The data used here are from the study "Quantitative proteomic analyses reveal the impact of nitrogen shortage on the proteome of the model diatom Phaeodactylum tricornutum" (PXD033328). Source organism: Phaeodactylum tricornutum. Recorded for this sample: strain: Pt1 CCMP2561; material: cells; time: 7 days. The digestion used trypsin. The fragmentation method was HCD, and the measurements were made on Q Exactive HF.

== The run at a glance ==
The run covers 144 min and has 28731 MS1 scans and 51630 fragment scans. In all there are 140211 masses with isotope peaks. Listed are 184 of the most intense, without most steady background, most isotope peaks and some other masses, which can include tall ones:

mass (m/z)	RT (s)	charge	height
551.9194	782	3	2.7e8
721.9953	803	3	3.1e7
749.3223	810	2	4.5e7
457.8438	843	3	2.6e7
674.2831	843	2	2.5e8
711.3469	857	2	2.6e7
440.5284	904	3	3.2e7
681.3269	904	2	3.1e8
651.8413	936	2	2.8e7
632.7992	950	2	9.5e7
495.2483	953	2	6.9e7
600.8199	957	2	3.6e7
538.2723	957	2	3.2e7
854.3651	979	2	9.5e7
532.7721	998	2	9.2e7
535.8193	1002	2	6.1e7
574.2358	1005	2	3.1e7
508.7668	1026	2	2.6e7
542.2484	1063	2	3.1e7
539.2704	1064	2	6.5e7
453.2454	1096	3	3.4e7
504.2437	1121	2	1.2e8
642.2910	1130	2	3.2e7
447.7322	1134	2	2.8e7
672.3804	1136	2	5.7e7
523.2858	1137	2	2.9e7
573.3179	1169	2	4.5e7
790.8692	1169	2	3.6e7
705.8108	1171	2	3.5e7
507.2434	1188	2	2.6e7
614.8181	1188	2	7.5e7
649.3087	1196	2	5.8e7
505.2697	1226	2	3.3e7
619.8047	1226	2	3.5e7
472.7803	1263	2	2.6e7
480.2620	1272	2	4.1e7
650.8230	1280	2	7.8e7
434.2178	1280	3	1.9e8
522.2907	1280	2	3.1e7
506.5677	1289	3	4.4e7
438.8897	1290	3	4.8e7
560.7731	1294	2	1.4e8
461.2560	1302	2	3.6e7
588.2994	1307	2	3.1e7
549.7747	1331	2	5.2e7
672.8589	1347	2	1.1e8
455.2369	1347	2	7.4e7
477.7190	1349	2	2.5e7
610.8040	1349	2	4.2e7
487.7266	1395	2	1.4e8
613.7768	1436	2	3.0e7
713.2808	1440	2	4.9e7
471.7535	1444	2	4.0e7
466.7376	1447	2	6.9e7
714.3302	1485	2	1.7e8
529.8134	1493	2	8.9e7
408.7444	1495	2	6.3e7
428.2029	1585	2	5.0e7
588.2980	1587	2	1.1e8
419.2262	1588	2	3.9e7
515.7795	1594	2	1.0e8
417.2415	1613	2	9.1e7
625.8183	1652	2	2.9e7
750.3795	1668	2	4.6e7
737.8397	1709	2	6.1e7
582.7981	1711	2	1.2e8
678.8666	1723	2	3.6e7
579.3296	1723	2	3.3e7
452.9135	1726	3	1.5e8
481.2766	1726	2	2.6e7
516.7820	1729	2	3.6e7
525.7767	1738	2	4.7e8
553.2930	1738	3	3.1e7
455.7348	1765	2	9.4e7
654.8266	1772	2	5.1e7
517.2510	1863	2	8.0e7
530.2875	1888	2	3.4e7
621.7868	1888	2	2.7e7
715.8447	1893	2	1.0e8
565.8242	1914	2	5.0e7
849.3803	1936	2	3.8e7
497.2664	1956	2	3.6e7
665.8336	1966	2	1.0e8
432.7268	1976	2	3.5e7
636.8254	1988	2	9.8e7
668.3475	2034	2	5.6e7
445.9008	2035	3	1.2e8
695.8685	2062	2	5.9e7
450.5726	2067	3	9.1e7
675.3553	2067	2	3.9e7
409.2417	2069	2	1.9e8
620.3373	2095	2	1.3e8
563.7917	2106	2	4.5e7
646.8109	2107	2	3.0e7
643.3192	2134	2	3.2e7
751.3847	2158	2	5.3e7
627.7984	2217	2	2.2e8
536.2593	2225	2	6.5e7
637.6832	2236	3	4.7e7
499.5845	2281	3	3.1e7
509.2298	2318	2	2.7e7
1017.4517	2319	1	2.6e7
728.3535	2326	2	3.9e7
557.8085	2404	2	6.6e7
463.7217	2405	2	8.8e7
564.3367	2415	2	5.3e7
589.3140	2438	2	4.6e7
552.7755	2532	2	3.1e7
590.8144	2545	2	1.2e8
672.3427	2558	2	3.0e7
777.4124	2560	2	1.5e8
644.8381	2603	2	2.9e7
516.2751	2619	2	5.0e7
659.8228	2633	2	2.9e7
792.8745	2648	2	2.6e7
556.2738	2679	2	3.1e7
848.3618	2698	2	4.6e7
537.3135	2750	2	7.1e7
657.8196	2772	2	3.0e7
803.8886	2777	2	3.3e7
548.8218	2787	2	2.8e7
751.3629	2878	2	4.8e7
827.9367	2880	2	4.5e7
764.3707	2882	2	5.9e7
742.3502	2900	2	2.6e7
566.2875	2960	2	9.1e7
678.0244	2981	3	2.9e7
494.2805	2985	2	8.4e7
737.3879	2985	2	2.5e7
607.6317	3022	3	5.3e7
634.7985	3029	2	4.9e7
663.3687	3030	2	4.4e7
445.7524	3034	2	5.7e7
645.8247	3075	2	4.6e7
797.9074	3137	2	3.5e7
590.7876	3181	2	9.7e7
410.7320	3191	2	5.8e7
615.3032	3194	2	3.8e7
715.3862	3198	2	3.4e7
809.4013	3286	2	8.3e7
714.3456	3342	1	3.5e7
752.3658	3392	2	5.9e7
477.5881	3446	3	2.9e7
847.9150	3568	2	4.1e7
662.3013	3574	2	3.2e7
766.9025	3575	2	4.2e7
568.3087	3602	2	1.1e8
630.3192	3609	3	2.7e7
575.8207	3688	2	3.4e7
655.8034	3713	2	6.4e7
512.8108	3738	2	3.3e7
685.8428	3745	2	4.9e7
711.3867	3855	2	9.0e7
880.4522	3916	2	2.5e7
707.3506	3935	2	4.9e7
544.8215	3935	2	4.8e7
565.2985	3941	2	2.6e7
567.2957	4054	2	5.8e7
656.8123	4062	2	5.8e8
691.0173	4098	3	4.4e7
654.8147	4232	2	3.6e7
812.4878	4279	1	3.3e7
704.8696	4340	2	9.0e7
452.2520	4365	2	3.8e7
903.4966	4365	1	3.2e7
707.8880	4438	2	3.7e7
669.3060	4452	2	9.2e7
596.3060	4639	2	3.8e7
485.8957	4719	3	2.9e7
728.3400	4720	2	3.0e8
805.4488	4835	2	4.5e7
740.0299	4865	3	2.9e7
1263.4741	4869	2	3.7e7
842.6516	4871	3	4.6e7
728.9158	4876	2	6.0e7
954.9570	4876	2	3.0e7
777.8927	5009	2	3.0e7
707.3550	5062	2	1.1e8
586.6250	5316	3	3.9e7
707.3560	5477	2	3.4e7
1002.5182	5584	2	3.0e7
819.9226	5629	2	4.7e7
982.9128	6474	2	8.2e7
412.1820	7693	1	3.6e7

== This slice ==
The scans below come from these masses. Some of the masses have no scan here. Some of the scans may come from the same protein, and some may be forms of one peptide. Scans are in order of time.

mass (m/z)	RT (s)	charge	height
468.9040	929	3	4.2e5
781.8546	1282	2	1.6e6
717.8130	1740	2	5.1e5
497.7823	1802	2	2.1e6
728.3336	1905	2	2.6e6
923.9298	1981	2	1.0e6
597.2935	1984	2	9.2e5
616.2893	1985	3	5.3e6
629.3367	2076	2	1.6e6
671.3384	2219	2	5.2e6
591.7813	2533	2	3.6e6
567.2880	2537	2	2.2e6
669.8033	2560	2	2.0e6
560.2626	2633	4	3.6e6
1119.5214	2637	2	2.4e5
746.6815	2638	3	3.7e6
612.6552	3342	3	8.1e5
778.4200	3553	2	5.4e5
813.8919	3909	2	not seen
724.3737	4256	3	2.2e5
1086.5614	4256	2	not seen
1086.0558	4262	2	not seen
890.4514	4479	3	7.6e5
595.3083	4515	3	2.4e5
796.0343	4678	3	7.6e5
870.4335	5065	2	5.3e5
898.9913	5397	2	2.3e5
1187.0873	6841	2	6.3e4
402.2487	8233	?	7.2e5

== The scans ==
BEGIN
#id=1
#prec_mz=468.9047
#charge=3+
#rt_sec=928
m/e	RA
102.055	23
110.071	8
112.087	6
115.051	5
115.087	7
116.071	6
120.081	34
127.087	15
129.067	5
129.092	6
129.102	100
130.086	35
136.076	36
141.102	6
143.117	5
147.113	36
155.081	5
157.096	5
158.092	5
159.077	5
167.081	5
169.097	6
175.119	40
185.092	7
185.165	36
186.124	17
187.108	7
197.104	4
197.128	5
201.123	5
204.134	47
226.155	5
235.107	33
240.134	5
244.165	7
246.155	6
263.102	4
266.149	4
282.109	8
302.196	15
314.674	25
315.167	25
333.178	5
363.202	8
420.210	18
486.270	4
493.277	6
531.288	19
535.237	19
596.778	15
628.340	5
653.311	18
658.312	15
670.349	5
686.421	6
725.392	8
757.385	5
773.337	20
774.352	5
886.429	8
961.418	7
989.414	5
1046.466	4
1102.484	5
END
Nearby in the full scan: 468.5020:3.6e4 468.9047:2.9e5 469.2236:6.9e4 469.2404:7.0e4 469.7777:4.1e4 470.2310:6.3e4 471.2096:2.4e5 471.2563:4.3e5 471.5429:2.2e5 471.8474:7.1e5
Fragment assignments: 102.06 imm(E) | 112.09 imm(R-NH3) | 129.10 y1-H2O | 130.09 y1-NH3 | 147.11 y1 | 185.17 a2 | 186.12 y2-H2O | 187.11 y2-NH3 | 204.13 y2 | 315.17 y3-H2O | 333.18 y3 | 420.21 y4 | 535.24 y5 | 596.78 y11++ | 653.31 y12++ | 670.35 b6 | 757.39 b7 | 961.42 y9-H2O
Putative peptide: VLGREDSIDSEGK, confident, 99%
Protein: a variant or close relative of Uncharacterized protein (PHATRDRAFT_4550, B7FVY2)

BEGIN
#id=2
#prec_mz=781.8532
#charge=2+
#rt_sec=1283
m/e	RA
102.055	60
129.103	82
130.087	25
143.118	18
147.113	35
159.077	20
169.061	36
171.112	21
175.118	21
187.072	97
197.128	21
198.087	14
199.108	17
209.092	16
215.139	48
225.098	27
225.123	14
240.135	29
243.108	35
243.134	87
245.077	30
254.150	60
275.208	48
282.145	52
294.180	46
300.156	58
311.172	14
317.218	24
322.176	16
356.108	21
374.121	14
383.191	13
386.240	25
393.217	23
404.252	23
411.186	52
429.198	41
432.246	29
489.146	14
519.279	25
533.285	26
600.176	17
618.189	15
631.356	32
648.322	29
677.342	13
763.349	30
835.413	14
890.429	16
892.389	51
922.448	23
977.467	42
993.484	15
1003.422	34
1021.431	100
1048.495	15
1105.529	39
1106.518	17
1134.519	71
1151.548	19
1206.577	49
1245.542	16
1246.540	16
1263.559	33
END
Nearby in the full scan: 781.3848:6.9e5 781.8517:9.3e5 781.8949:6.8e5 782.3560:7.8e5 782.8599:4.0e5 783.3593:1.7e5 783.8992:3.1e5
Fragment assignments: 102.06 a1 | 129.10 y1-H2O | 130.09 y1-NH3 | 143.12 internal GL-CO | 147.11 y1 | 159.08 a2 | 169.06 b2-H2O | 171.11 internal GL | 187.07 b2 | 215.14 internal LE-CO | 225.12 internal LE-H2O | 243.13 internal LE | 245.08 internal ED | 275.21 y2 | 282.15 b3-H2O | 300.16 b3 | 356.11 internal EED-H2O | 374.12 internal EED | 386.24 y3-H2O | 404.25 y3 | 411.19 b4-H2O | 429.20 b4 | 489.15 internal EDED | 519.28 y4 | 648.32 y5 | 763.35 y6 | 892.39 y7 | 1003.42 y8-H2O | 1021.43 y8 | 1134.52 y9 | 1245.54 y10-H2O | 1246.54 y10-NH3 | 1263.56 y10
Putative peptide: EGLEIEEDEDEKK, confident, 99%
Protein: Histidine kinase/HSP90-like ATPase domain-containing protein (PHATRDRAFT_55230, B7GES3)
Looks chimeric with: QNITGASSGDLSNAAR, 2+, precursor 781.38. Ions: 175.12 y1 | 243.11 b2 | 631.36 y6 | 890.43 y9 | 977.47 y10 | 1105.53 y12 | 1206.58 y13

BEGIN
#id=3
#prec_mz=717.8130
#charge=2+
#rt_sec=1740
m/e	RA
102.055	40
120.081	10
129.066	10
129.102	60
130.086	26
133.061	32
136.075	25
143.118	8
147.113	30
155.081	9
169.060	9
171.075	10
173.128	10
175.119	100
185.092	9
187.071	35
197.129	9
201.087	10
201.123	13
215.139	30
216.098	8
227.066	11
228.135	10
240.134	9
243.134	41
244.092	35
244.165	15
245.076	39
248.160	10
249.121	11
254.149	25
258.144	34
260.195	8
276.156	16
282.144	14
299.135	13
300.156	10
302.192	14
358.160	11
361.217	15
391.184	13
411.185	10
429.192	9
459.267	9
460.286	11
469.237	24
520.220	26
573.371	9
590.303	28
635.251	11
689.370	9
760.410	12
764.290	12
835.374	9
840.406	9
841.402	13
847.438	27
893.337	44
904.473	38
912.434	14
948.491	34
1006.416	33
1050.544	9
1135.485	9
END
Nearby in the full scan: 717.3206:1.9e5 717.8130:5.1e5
Against scan 2, this peptide measures about 128.08 Da lighter. Recurring here: that scan's b2, b3, b4 and y1. Shifted by that mass: that scan's y8 to 893.34 (y7 here), y9 to 1006.42 (y8 here), y10 to 1135.49 (y9 here).
Fragment assignments: 102.06 a1 | 129.10 y1-H2O | 130.09 y1-NH3 | 147.11 y1 | 169.06 b2-H2O | 187.07 b2 | 258.14 y2-H2O | 276.16 y2 | 282.14 b3-H2O | 300.16 b3 | 391.18 y3 | 411.19 b4-H2O | 429.19 b4 | 520.22 y4 | 635.25 y5 | 764.29 y6 | 893.34 y7 | 1006.42 y8 | 1135.49 y9
Putative peptide: EGLEIEEDEDEK, confident, 99%
Protein: Histidine kinase/HSP90-like ATPase domain-containing protein (PHATRDRAFT_55230, B7GES3)

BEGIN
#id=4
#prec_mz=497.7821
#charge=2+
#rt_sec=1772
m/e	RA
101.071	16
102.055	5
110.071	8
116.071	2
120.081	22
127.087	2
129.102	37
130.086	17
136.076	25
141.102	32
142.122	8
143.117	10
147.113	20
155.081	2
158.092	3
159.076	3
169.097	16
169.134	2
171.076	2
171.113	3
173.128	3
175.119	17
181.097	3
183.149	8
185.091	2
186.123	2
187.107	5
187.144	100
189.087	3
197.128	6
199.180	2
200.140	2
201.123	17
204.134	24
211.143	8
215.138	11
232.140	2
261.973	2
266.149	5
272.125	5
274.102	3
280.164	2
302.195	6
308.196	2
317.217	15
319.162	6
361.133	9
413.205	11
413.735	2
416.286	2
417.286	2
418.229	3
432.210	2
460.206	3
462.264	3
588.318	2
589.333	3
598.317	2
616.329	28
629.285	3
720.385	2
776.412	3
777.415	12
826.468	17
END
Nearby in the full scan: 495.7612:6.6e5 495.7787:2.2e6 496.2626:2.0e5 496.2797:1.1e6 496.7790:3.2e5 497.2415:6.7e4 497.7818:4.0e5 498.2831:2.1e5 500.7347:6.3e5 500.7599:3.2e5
Fragment assignments: 129.10 y1-H2O | 130.09 y1-NH3 | 141.10 a2 | 147.11 y1 | 169.10 b2 | 186.12 y2-H2O | 187.11 y2-NH3 | 204.13 y2 | 266.15 b3 | 272.13 internal VDG | 308.20 internal PPL | 319.16 y3 | 413.21 internal PTVD | 413.74 y8++ | 418.23 y4 | 462.26 y9++ | 598.32 y6-H2O | 616.33 y6 | 826.47 y8
Putative peptide: APPLPTVDGK, confident, 99%
Protein: ATP-dependent Clp protease proteolytic subunit (PHATRDRAFT_44382, B7FTX1)

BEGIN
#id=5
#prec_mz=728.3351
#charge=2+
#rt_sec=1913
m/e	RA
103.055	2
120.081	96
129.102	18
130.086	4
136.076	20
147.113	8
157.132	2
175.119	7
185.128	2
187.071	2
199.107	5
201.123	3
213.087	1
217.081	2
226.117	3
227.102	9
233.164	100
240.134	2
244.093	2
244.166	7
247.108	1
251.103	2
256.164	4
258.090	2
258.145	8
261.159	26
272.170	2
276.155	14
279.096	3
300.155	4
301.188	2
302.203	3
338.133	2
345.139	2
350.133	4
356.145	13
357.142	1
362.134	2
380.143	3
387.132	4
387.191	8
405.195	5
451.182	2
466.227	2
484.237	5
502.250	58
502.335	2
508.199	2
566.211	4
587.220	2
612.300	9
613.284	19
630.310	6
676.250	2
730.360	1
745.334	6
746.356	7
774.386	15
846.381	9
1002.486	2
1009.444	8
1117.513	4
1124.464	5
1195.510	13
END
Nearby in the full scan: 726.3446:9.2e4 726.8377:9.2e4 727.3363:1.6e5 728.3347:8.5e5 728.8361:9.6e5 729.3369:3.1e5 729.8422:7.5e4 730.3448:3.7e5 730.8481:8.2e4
Fragment assignments: 120.08 imm(F) | 129.10 y1-H2O | 130.09 y1-NH3 | 136.08 imm(Y) | 147.11 y1 | 157.13 internal IA-CO | 185.13 internal IA | 187.07 internal AD | 199.11 internal PE-CO | 217.08 internal TD | 226.12 internal QP | 227.10 internal PE | 233.16 a2 | 244.09 internal DQ | 251.10 internal DY-CO | 258.15 y2-H2O | 261.16 b2 | 276.16 y2 | 279.10 internal DY | 300.16 internal IAD | 338.13 internal PEE-H2O | 345.14 internal TDQ | 350.13 internal ADY | 356.15 internal PEE | 362.13 internal DYT-H2O | 380.14 internal DYT | 405.20 y3 | 451.18 internal ADYT | 484.24 y4-H2O | 502.25 y4 | 508.20 internal YTDQ | 612.30 y5-H2O | 613.28 y5-NH3 | 630.31 y5 | 745.33 y6 | 846.38 y7 | 1009.44 y8 | 1124.46 y9 | 1195.51 y10
Putative peptide: FIADYTDQPEEK, confident, 99%
Protein: ATP-dependent Clp protease proteolytic subunit (PHATRDRAFT_44382, B7FTX1)

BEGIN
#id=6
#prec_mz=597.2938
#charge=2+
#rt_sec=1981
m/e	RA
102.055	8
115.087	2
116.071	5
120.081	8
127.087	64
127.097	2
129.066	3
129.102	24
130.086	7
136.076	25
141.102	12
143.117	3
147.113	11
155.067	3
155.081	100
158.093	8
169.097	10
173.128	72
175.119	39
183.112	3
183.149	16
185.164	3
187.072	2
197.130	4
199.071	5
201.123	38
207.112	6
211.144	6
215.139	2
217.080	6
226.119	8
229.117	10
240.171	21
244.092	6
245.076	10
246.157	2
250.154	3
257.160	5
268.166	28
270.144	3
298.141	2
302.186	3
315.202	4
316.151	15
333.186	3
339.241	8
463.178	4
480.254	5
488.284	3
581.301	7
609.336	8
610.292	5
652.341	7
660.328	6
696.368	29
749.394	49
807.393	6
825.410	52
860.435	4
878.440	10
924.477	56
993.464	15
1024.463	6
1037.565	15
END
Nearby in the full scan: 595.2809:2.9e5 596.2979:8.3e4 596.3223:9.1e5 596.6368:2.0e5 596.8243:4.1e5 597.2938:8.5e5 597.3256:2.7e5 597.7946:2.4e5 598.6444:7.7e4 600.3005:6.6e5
Fragment assignments: 102.06 imm(E) | 120.08 imm(F) | 158.09 y1-NH3 | 173.13 a2 | 175.12 y1 | 183.11 b2-H2O | 201.12 b2 | 270.14 internal PAT | 298.14 b3-H2O | 316.15 b3 | 333.19 y3 | 480.25 y4 | 581.30 y5 | 652.34 y6 | 749.39 y7 | 878.44 y8 | 993.46 y9
Putative peptide: SLDEPATFASR, confident, 99%
Protein: Histidine kinase/HSP90-like ATPase domain-containing protein (PHATRDRAFT_55230, B7GES3)

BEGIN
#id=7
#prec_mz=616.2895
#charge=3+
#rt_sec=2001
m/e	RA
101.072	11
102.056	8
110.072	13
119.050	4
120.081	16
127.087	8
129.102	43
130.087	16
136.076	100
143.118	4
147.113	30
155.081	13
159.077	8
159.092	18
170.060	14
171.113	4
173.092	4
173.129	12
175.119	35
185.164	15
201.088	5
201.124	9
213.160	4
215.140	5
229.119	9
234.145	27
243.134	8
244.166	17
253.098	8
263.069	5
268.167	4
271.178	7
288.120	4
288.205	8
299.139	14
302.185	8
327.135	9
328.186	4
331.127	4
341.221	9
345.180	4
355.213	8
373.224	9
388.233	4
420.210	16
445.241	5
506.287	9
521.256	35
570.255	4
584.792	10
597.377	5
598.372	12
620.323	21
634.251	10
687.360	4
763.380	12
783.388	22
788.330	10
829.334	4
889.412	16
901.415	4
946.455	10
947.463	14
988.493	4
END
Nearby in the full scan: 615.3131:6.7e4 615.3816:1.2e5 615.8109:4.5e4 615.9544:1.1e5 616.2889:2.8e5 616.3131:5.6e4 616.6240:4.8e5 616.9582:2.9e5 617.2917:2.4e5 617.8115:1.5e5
Fragment assignments: 101.07 imm(Q) | 102.06 imm(E) | 129.10 y1-H2O | 130.09 y1-NH3 | 136.08 imm(Y) | 147.11 y1 | 173.09 y3-H2O++ | 234.15 y2 | 263.07 b2 | 268.17 internal PGI | 288.12 internal TGE | 345.18 y3-H2O | 420.21 y4 | 521.26 y5 | 570.26 b5-CH4SO | 620.32 y6 | 634.25 b5 | 783.39 y7 | 788.33 b7 | 901.42 b8 | 946.46 y8
Putative peptide: M(+15.99)DDKQPGIYYVTGESK, confident, 99%
Protein: Histidine kinase/HSP90-like ATPase domain-containing protein (PHATRDRAFT_55230, B7GES3)

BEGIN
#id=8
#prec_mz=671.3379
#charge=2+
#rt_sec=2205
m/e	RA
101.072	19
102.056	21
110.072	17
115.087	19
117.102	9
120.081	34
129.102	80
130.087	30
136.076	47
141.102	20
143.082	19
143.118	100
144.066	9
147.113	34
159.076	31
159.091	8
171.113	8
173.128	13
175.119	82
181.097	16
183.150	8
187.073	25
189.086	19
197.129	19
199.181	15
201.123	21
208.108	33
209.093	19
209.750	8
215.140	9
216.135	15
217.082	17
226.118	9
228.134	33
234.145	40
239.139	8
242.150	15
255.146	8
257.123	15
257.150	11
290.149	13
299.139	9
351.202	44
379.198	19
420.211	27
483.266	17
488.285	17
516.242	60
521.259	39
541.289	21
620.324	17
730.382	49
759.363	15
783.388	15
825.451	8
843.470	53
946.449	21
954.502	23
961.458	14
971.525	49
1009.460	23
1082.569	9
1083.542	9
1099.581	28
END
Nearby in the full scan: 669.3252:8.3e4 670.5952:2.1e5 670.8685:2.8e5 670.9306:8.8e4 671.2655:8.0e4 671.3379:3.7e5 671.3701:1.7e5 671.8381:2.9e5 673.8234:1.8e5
Relative to scan 7, this peptide measures about 505.19 Da lighter. Shared peaks include that scan's y1, y2, y4, y5, y6, y7 and y8.
Fragment assignments: 101.07 a1 | 102.06 imm(E) | 129.10 y1-H2O | 130.09 y1-NH3 | 136.08 imm(Y) | 147.11 y1 | 208.11 b2-H2O | 209.09 b2-NH3 | 216.14 y2-H2O | 226.12 b2 | 234.15 y2 | 255.15 a3 | 379.20 b4-NH3 | 420.21 y4 | 521.26 y5 | 620.32 y6 | 783.39 y7 | 946.45 y8
Putative peptide: QPGIYYVTGESK, confident, 99%
Protein: Histidine kinase/HSP90-like ATPase domain-containing protein (PHATRDRAFT_55230, B7GES3)
Looks chimeric with: AAVQQINQALER, 2+, precursor 670.87. Ions: 143.08 b2 | 175.12 y1 | 242.15 b3 | 488.29 y4 | 730.38 y6 | 843.47 y7 | 971.53 y8 | 1099.58 y9

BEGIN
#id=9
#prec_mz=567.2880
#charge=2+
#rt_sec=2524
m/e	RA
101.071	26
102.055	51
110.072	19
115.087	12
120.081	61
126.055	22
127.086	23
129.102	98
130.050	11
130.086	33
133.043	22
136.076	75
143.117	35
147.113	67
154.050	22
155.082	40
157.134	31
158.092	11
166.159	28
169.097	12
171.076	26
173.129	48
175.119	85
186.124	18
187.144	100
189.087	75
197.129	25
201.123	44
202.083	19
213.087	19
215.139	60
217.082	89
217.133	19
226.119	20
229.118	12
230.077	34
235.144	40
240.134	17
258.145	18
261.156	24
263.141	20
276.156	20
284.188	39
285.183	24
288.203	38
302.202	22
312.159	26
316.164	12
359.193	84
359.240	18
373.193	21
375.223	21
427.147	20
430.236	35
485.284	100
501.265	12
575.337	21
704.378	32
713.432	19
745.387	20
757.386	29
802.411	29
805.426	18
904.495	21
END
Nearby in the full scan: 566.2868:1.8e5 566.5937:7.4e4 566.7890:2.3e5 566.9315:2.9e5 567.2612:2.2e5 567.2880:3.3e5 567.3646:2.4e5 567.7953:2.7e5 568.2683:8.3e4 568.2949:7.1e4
Fragment assignments: 102.06 imm(E) | 129.10 y1-H2O | 130.09 y1-NH3 | 147.11 y1 | 202.08 a2 | 230.08 b2 | 258.15 y2-H2O | 276.16 y2 | 375.22 y3 | 501.27 y9-H2O++ | 575.34 y5 | 704.38 y6 | 904.50 y8
Putative peptide: NDSLESIVEK, probable, 90%
Protein: Uncharacterized protein (PHATRDRAFT_4550, B7FVY2)

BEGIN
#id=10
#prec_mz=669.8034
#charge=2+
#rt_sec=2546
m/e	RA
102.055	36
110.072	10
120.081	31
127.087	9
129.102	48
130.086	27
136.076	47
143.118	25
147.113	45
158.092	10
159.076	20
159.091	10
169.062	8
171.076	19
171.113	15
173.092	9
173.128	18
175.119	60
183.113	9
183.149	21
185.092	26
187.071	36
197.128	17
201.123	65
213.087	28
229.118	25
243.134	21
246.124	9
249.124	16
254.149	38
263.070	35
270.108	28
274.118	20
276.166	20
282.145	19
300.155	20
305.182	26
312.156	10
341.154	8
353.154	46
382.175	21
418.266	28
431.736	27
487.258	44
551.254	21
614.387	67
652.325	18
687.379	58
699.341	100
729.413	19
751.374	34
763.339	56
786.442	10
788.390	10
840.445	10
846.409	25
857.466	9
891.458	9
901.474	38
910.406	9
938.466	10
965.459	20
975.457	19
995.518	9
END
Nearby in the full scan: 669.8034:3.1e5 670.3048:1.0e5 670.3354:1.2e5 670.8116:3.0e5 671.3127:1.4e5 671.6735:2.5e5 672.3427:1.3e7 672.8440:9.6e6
Fragment assignments: 102.06 a1 | 120.08 imm(F) | 158.09 y1-NH3 | 159.08 a2 | 169.06 b2-H2O | 175.12 y1 | 187.07 b2 | 270.11 internal PDG | 282.15 b3-H2O | 300.16 b3 | 382.18 y7++ | 487.26 internal IEFP | 551.25 y5 | 699.34 y7-CH4SO | 763.34 y7 | 846.41 y8-CH4SO | 910.41 y8 | 975.46 y9-CH4SO
Putative peptide: EGIEFPDGTM(+15.99)AR, confident, 99%
Protein: Uncharacterized protein (PHATRDRAFT_4550, B7FVY2)

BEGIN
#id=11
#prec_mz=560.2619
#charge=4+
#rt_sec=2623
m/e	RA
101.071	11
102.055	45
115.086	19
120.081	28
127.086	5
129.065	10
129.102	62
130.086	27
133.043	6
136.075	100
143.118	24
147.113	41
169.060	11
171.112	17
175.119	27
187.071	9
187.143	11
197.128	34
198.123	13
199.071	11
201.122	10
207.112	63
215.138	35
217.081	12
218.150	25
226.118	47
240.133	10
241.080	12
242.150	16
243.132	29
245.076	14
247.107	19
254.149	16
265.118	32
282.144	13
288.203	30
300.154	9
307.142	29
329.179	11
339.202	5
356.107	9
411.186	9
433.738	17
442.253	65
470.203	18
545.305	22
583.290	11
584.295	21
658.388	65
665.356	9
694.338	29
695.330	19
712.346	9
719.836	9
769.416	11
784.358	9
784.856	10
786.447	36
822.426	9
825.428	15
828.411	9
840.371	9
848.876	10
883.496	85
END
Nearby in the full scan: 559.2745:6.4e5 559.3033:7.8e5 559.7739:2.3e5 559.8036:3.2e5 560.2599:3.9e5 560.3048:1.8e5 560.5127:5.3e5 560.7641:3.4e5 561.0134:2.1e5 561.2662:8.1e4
Against scan 2, this peptide measures about 675.33 Da heavier. Recurring here: that scan's b2, b3 and y1.
Fragment assignments: 102.06 a1 | 120.08 imm(F) | 129.10 y1-H2O | 130.09 y1-NH3 | 147.11 y1 | 169.06 b2-H2O | 187.07 b2 | 201.12 y2-NH3 | 218.15 y2 | 282.14 b3-H2O | 300.15 b3 | 329.18 y3-H2O | 411.19 b4-H2O | 694.34 y6 | 719.84 y12++ | 784.36 y13++ | 784.86 y13++ isotope | 822.43 y7 | 840.37 y14-NH3++ | 848.88 y14++
Putative peptide: EGLEIEEDEDEKKAFEEAK, confident, 99%
Protein: Histidine kinase/HSP90-like ATPase domain-containing protein (PHATRDRAFT_55230, B7GES3)

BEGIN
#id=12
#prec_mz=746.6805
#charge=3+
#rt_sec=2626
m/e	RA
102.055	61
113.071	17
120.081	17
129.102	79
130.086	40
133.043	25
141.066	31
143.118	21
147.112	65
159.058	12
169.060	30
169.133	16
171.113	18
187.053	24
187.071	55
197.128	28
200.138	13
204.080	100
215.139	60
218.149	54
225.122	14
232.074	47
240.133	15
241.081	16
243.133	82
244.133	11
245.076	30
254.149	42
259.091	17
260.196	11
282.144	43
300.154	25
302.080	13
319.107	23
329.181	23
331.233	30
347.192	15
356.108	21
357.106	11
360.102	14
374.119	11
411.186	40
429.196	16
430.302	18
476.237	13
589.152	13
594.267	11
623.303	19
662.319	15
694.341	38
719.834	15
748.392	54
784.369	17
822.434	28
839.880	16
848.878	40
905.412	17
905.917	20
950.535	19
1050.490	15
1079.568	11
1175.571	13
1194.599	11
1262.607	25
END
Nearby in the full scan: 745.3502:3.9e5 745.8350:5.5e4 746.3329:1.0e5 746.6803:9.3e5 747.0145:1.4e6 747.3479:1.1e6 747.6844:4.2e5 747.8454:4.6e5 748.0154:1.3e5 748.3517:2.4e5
The same neutral mass as scan 11, in a different charge state and at about the same time. Recurring here: that scan's b3, y1, y2, y6, y7, y12++, y13++ and y14++.
Fragment assignments: 102.06 a1 | 120.08 imm(F) | 129.10 y1-H2O | 130.09 y1-NH3 | 143.12 internal GL-CO | 147.11 y1 | 169.06 b2-H2O | 171.11 internal GL | 187.07 b2 | 200.14 y2-H2O | 215.14 internal LE-CO | 218.15 y2 | 225.12 internal LE-H2O | 241.08 internal EE-H2O | 243.13 internal LE | 245.08 internal ED | 259.09 internal EE | 282.14 b3-H2O | 300.15 b3 | 329.18 y3-H2O | 347.19 y3 | 356.11 internal EED-H2O | 360.10 internal DED | 374.12 internal EED | 411.19 b4-H2O | 429.20 b4 | 476.24 y4 | 623.30 y5 | 662.32 y11++ | 694.34 y6 | 719.83 y12++ | 784.37 y13++ | 822.43 y7 | 839.88 y14-H2O++ | 848.88 y14++ | 905.41 y15++ | 905.92 y15++ isotope | 950.54 y8 | 1079.57 y9 | 1194.60 y10
Putative peptide: EGLEIEEDEDEKKAFEEAK, confident, 99%
Protein: Histidine kinase/HSP90-like ATPase domain-containing protein (PHATRDRAFT_55230, B7GES3)

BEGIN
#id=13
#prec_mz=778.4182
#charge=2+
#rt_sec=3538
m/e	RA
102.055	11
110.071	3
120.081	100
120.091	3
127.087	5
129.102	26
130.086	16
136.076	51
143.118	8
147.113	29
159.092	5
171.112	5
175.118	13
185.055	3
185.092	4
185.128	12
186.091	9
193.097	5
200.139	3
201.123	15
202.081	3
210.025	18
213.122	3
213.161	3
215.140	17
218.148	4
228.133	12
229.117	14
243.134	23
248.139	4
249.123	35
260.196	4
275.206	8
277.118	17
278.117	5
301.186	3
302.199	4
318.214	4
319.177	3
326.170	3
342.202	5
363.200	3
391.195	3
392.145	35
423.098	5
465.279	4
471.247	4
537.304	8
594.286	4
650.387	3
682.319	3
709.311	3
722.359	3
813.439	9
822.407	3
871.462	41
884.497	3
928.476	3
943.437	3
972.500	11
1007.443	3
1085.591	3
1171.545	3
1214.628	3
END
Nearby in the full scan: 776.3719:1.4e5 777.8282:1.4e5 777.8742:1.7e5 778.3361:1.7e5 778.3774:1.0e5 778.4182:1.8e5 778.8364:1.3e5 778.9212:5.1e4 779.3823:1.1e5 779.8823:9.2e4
Fragment assignments: 102.06 imm(E) | 175.12 y1 | 215.14 a2 | 243.13 b2 | 342.20 b3 | 471.25 b4 | 871.46 y8 | 972.50 y9 | 1085.59 y10 | 1214.63 y11
Putative peptide: LEVELTPQGTIAER, probable, 90%
Protein: Succinyl-CoA:3-ketoacid-coenzyme A transferase (SKT1, B7GB91)
Looks chimeric with: VAGYVDQLDNFDAK, 2+, precursor 777.87. Ions: 147.11 y1 | 171.11 b2 | 218.15 y2 | 228.13 b3 | 391.20 b4 | 594.29 y5 | 709.31 y6

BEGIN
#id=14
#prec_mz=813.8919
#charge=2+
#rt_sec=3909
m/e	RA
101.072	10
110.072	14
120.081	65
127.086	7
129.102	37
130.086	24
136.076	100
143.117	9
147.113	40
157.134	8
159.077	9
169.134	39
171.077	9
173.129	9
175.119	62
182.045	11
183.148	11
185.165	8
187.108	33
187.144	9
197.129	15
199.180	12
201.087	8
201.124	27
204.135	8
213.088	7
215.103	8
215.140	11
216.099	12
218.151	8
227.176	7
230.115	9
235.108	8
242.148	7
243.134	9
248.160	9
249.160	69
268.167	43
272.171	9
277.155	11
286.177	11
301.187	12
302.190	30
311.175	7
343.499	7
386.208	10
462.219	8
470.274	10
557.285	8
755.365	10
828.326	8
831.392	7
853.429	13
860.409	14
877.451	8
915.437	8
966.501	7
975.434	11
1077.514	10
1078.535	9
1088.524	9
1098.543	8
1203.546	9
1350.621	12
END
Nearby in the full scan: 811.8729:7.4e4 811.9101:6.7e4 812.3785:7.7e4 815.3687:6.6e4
Fragment assignments: 120.08 imm(F) | 136.08 imm(Y) | 175.12 y1 | 249.16 a2 | 272.17 y2 | 277.16 b2 | 470.27 y4 | 755.37 y7-H2O | 860.41 y8 | 975.43 y9 | 1088.52 y10 | 1203.55 y11 | 1350.62 y12
Putative peptide: YIFDIDSSSEPTPR, probable, 90%
Protein: DUF6824 domain-containing protein (PHATRDRAFT_50093, B7GCW8)

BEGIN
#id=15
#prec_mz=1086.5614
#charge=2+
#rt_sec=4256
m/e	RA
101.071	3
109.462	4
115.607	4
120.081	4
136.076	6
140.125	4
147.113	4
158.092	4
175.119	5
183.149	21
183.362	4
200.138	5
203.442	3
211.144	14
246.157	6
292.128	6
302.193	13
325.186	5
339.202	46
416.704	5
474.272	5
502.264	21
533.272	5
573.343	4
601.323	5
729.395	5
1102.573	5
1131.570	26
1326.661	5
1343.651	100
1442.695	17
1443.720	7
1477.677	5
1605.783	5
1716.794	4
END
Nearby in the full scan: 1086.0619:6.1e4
Fragment assignments: 101.07 imm(Q) | 136.08 imm(Y) | 158.09 y1-NH3 | 175.12 y1 | 183.15 internal IP-CO | 200.14 a3 | 211.14 internal IP | 246.16 y2 | 292.13 internal QY | 325.19 b4 | 339.20 internal PIQ | 502.26 internal PIQY | 533.27 y5 | 729.40 b7 | 1131.57 y12 | 1343.65 y14 | 1442.70 y15 | 1605.78 y16 | 1716.79 y17-NH3
Putative peptide: GGIPIQYVPDGSGNVAIASEAR as its M+1 isotope, probable, 90%
Protein: Succinyl-CoA:3-ketoacid-coenzyme A transferase (SKT1, B7GB91)

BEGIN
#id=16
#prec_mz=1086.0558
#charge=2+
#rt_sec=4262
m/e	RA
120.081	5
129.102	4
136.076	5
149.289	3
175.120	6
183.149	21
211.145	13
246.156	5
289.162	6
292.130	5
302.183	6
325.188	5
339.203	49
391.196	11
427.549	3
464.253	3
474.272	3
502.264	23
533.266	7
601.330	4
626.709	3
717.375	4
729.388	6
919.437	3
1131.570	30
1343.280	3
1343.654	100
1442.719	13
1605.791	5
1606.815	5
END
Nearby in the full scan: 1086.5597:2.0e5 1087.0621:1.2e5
Fragment assignments: 136.08 imm(Y) | 175.12 y1 | 183.15 internal IP-CO | 211.15 internal IP | 246.16 y2 | 292.13 internal QY | 325.19 b4 | 339.20 internal PIQ | 391.20 internal QYV | 502.26 internal PIQY | 533.27 y5 | 601.33 internal PIQYV | 717.38 y7 | 729.39 b7 | 1131.57 y12 | 1343.65 y14 | 1442.72 y15 | 1605.79 y16
Putative peptide: GGIPIQYVPDGSGNVAIASEAR, probable, 90%
Protein: Succinyl-CoA:3-ketoacid-coenzyme A transferase (SKT1, B7GB91)

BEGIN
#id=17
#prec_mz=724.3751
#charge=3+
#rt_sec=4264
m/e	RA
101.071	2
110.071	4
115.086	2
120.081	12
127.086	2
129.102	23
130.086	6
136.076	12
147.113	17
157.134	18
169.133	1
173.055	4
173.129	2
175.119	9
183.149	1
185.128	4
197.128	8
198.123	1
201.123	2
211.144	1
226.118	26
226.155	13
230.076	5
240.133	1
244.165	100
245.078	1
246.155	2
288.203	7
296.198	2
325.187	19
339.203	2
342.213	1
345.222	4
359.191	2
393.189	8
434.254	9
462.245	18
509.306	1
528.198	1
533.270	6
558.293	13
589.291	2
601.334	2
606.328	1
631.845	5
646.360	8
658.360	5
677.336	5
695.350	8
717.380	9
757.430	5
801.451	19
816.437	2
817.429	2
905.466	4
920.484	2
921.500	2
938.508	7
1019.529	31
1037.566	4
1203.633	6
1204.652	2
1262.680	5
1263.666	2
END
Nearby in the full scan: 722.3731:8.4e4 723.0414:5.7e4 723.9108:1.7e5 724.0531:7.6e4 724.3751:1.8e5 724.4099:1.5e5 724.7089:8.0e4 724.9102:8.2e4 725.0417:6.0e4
The same neutral mass as scan 16, in a different charge state and at about the same time. The peaks in common include that scan's b4, y1, y2, y5 and y7.
Fragment assignments: 101.07 imm(Q) | 136.08 imm(Y) | 175.12 y1 | 246.16 y2 | 325.19 b4 | 359.19 y7++ | 533.27 y5 | 646.36 y6 | 717.38 y7
Putative peptide: GGIPIQYVPDGSGNVAIASEAR, probable, 90%
Protein: Succinyl-CoA:3-ketoacid-coenzyme A transferase (SKT1, B7GB91)

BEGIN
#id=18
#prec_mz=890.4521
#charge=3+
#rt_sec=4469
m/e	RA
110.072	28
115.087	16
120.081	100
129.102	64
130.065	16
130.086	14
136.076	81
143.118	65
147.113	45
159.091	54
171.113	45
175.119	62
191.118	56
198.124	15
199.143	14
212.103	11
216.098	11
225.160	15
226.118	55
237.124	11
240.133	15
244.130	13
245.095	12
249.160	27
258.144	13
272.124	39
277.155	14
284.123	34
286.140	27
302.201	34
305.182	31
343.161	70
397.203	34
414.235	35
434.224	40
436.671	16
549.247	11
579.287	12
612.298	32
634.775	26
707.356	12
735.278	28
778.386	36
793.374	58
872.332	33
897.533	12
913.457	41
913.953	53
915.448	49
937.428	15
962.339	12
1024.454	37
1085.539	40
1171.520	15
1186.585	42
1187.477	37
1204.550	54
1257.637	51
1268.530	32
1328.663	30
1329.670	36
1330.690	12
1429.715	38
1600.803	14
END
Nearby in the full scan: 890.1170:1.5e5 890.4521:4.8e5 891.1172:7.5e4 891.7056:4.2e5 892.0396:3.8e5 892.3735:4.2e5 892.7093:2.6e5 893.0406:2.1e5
Fragment assignments: 110.07 imm(H) | 120.08 imm(F) | 143.12 a2 | 171.11 b2 | 175.12 y1 | 226.12 internal TAA-H2O | 244.13 internal TAA | 258.14 a3 | 272.12 internal VDG | 284.12 internal PEG | 286.14 b3 | 343.16 b4 | 579.29 y5 | 612.30 b7-H2O | 707.36 y6 | 778.39 y7 | 913.46 y18++ | 913.95 y18++ isotope | 915.45 y8 | 1085.54 y10 | 1186.59 y11 | 1257.64 y12 | 1328.66 y13 | 1329.67 y13 isotope | 1429.72 y14
Putative peptide: AVDGVTSVNPEGLTAATGIHAQAFADR as its M+1 isotope, confident, 98%
Protein: Uncharacterized protein (PHATRDRAFT_4550, B7FVY2)

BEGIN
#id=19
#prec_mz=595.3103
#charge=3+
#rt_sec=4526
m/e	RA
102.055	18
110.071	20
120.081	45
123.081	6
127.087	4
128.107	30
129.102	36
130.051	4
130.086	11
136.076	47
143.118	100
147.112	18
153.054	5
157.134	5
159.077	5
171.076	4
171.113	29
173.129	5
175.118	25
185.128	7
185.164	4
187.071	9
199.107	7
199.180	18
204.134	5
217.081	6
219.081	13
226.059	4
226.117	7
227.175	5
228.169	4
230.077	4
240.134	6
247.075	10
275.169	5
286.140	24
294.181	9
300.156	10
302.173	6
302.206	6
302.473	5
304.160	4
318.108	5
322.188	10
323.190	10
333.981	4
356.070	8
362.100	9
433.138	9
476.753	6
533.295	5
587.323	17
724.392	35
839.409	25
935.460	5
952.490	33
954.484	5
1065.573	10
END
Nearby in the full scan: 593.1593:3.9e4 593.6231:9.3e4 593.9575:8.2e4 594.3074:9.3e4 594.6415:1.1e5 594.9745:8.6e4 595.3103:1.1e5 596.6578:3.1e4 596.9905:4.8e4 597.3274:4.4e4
Fragment assignments: 110.07 imm(H) | 143.12 a2 | 157.13 internal AL-CO | 159.08 internal DA-CO | 171.11 b2 | 175.12 y1 | 185.13 internal AL | 187.07 internal DA | 199.18 internal LI-CO | 219.08 internal DM-CO | 227.18 internal LI | 247.08 internal DM | 286.14 b3 | 300.16 internal DAL | 362.10 internal DMD | 433.14 internal DMDA | 476.75 y8++ | 533.30 y9++ | 587.32 y5 | 724.39 y6 | 839.41 y7 | 935.46 y8-NH3 | 952.49 y8 | 1065.57 y9
Putative peptide: GLDMDALIIDHAQVNR as its M+3 isotope, confident, 99%
Protein: Uncharacterized protein (PTTT1_LOCUS14919, A0A8J9T9T7)

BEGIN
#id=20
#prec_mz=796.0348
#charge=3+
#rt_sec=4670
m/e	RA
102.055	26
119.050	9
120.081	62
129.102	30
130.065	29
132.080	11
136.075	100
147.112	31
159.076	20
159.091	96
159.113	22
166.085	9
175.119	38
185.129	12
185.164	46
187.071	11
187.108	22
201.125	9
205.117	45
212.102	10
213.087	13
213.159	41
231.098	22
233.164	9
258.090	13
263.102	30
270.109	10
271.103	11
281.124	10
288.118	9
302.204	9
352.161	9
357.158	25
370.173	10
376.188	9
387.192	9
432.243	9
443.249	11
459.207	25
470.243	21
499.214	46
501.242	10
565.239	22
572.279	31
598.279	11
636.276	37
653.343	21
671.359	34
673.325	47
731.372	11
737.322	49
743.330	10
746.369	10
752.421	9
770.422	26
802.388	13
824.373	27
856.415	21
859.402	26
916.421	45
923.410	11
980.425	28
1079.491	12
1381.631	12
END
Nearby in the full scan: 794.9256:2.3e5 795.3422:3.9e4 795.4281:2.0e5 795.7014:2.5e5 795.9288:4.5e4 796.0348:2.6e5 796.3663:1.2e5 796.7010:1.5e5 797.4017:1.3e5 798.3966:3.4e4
Fragment assignments: 102.06 imm(E) | 136.08 imm(Y) | 159.09 imm(W) | 175.12 y1 | 185.13 b2 | 270.11 internal TGE-H2O | 288.12 internal TGE | 357.16 internal PC(+57.02)V | 387.19 b4 | 470.24 internal PC(+57.02)VL | 501.24 y4-CH4SO | 565.24 y4 | 572.28 y5-CH4SO | 636.28 y5 | 673.33 y6-CH4SO | 737.32 y6 | 743.33 b7 | 856.42 b8 | 859.40 y7-CH4SO | 916.42 y8-CH4SO | 923.41 y7 | 980.43 y8 | 1079.49 y9-CH4SO
Putative peptide: LADSPC(+57.02)VLVTGEYGWTANM(+15.99)ER as its M+1 isotope, confident, 99%
Protein: Histidine kinase/HSP90-like ATPase domain-containing protein (PHATRDRAFT_55230, B7GES3)

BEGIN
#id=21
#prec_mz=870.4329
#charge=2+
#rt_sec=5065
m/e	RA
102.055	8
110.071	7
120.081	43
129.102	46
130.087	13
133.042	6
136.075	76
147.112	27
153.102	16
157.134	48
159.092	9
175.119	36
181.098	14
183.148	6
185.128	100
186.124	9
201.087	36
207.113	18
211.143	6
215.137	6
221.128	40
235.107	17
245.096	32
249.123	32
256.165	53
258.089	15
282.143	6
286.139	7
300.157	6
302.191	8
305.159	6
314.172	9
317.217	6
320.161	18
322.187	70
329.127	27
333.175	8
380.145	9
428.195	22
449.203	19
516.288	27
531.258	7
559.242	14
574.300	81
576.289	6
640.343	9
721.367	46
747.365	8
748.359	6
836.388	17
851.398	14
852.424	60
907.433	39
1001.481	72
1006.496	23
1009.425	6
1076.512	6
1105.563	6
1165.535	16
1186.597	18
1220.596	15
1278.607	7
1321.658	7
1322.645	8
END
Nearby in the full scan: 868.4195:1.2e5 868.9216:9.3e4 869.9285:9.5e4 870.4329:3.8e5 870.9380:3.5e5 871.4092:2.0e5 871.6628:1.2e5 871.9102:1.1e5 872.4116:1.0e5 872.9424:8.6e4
Fragment assignments: 120.08 imm(F) | 129.10 y1-H2O | 130.09 y1-NH3 | 133.04 imm(C(cam)) | 136.08 imm(Y) | 147.11 y1 | 157.13 a2 | 185.13 b2 | 207.11 internal AY-CO | 235.11 internal AY | 256.17 b3 | 258.09 internal PC(+57.02) | 286.14 internal VAD | 314.17 internal DVV | 317.22 y3 | 329.13 internal PC(+57.02)A | 380.15 internal YTD | 428.20 internal PC(+57.02)AV | 574.30 y5 | 721.37 y6 | 836.39 y7 | 907.43 y8 | 1001.48 b10-H2O | 1006.50 y9 | 1105.56 y10 | 1220.60 y11
Putative peptide: LAAYTDVVADFPC(+57.02)AVK, confident, 99%
Protein: Uncharacterized protein (PHATRDRAFT_4550, B7FVY2)

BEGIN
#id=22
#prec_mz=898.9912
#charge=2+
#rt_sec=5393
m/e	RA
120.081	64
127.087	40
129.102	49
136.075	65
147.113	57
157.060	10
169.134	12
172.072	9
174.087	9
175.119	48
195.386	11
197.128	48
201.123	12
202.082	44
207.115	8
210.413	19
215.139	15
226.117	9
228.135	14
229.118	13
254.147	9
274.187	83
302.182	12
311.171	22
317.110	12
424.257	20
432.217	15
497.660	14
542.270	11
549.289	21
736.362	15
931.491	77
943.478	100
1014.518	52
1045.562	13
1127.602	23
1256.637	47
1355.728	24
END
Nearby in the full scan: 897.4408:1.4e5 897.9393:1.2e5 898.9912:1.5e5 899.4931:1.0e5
Fragment assignments: 175.12 y1 | 226.12 internal APG | 228.14 b3 | 254.15 internal PGV | 274.19 y2 | 311.17 b4-H2O | 424.26 b5-H2O | 943.48 y9 | 1014.52 y10 | 1127.60 y11 | 1256.64 y12 | 1355.73 y13
Putative peptide: GGLTLVEIAPGVSVDDVR, probable, 90%
Protein: Succinyl-CoA:3-ketoacid-coenzyme A transferase (SKT1, B7GB91)

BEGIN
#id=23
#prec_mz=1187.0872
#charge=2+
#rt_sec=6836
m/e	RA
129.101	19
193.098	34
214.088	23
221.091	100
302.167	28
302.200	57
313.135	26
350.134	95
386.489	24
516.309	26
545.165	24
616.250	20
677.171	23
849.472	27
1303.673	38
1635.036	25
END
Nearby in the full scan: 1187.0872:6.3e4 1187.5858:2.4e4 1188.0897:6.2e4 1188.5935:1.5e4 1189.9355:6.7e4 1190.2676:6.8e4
Fragment assignments: 129.10 y1-H2O | 193.10 a2 | 221.09 b2 | 350.13 b3 | 516.31 y4 | 849.47 y7 | 1303.67 y11
Putative peptide: GYEVLFM(+15.99)VDPIDEYAVQQLK, probable, 90%
Protein: Histidine kinase/HSP90-like ATPase domain-containing protein (PHATRDRAFT_55230, B7GES3)

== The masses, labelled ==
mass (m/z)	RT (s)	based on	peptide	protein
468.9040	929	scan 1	VLGREDSIDSEGK	a variant or close relative of Uncharacterized protein (B7FVY2)
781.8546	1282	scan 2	EGLEIEEDEDEKK	Histidine kinase/HSP90-like ATPase domain-containing protein (B7GES3)
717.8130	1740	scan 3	EGLEIEEDEDEK	Histidine kinase/HSP90-like ATPase domain-containing protein (B7GES3)
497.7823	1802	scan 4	APPLPTVDGK	ATP-dependent Clp protease proteolytic subunit (B7FTX1)
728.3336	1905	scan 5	FIADYTDQPEEK	ATP-dependent Clp protease proteolytic subunit (B7FTX1)
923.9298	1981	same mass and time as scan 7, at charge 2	M(+15.99)DDKQPGIYYVTGESK	Histidine kinase/HSP90-like ATPase domain-containing protein (B7GES3)
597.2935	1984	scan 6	SLDEPATFASR	Histidine kinase/HSP90-like ATPase domain-containing protein (B7GES3)
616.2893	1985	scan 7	M(+15.99)DDKQPGIYYVTGESK	Histidine kinase/HSP90-like ATPase domain-containing protein (B7GES3)
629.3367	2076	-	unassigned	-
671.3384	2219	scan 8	QPGIYYVTGESK	Histidine kinase/HSP90-like ATPase domain-containing protein (B7GES3)
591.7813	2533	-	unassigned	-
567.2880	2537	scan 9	NDSLESIVEK	Uncharacterized protein (B7FVY2)
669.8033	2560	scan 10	EGIEFPDGTM(+15.99)AR	Uncharacterized protein (B7FVY2)
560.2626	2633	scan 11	EGLEIEEDEDEKKAFEEAK	Histidine kinase/HSP90-like ATPase domain-containing protein (B7GES3)
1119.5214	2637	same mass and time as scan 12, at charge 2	EGLEIEEDEDEKKAFEEAK	Histidine kinase/HSP90-like ATPase domain-containing protein (B7GES3)
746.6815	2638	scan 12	EGLEIEEDEDEKKAFEEAK	Histidine kinase/HSP90-like ATPase domain-containing protein (B7GES3)
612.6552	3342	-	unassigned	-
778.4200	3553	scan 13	LEVELTPQGTIAER	SKT1
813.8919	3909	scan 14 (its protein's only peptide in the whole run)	YIFDIDSSSEPTPR	DUF6824 domain-containing protein (B7GCW8) (rests on one peptide)
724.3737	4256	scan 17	GGIPIQYVPDGSGNVAIASEAR	SKT1
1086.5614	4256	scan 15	GGIPIQYVPDGSGNVAIASEAR as its M+1 isotope	SKT1
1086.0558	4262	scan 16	GGIPIQYVPDGSGNVAIASEAR	SKT1
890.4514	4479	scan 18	AVDGVTSVNPEGLTAATGIHAQAFADR as its M+1 isotope	Uncharacterized protein (B7FVY2)
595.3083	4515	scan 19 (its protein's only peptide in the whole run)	GLDMDALIIDHAQVNR as its M+3 isotope	Uncharacterized protein (A0A8J9T9T7) (rests on one peptide)
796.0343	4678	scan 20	LADSPC(+57.02)VLVTGEYGWTANM(+15.99)ER as its M+1 isotope	Histidine kinase/HSP90-like ATPase domain-containing protein (B7GES3)
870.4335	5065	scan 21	LAAYTDVVADFPC(+57.02)AVK	Uncharacterized protein (B7FVY2)
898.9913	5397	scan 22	GGLTLVEIAPGVSVDDVR	SKT1
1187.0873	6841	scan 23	GYEVLFM(+15.99)VDPIDEYAVQQLK	Histidine kinase/HSP90-like ATPase domain-containing protein (B7GES3)
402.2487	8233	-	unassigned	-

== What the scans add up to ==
- Scans 1, 9, 10, 18 and 21: 5 peptides of Uncharacterized protein (PHATRDRAFT_4550, B7FVY2) or of its close relatives.
- Scans 2, 3, 6, 7, 8, 11, 12, 20 and 23: 8 peptides of Histidine kinase/HSP90-like ATPase domain-containing protein (PHATRDRAFT_55230, B7GES3). These scans cover residues 462-477, 493-512, 525-543, 570-590 and 655-665 of its 709 residues.
- Scans 4 and 5: 2 peptides of ATP-dependent Clp protease proteolytic subunit (PHATRDRAFT_44382, B7FTX1). These scans cover residues 58-67 and 206-217 of its 260 residues.
- Scans 13, 15, 16, 17 and 22: 3 peptides of Succinyl-CoA:3-ketoacid-coenzyme A transferase (SKT1, B7GB91). These scans cover residues 124-137, 161-182 and 475-492 of its 511 residues.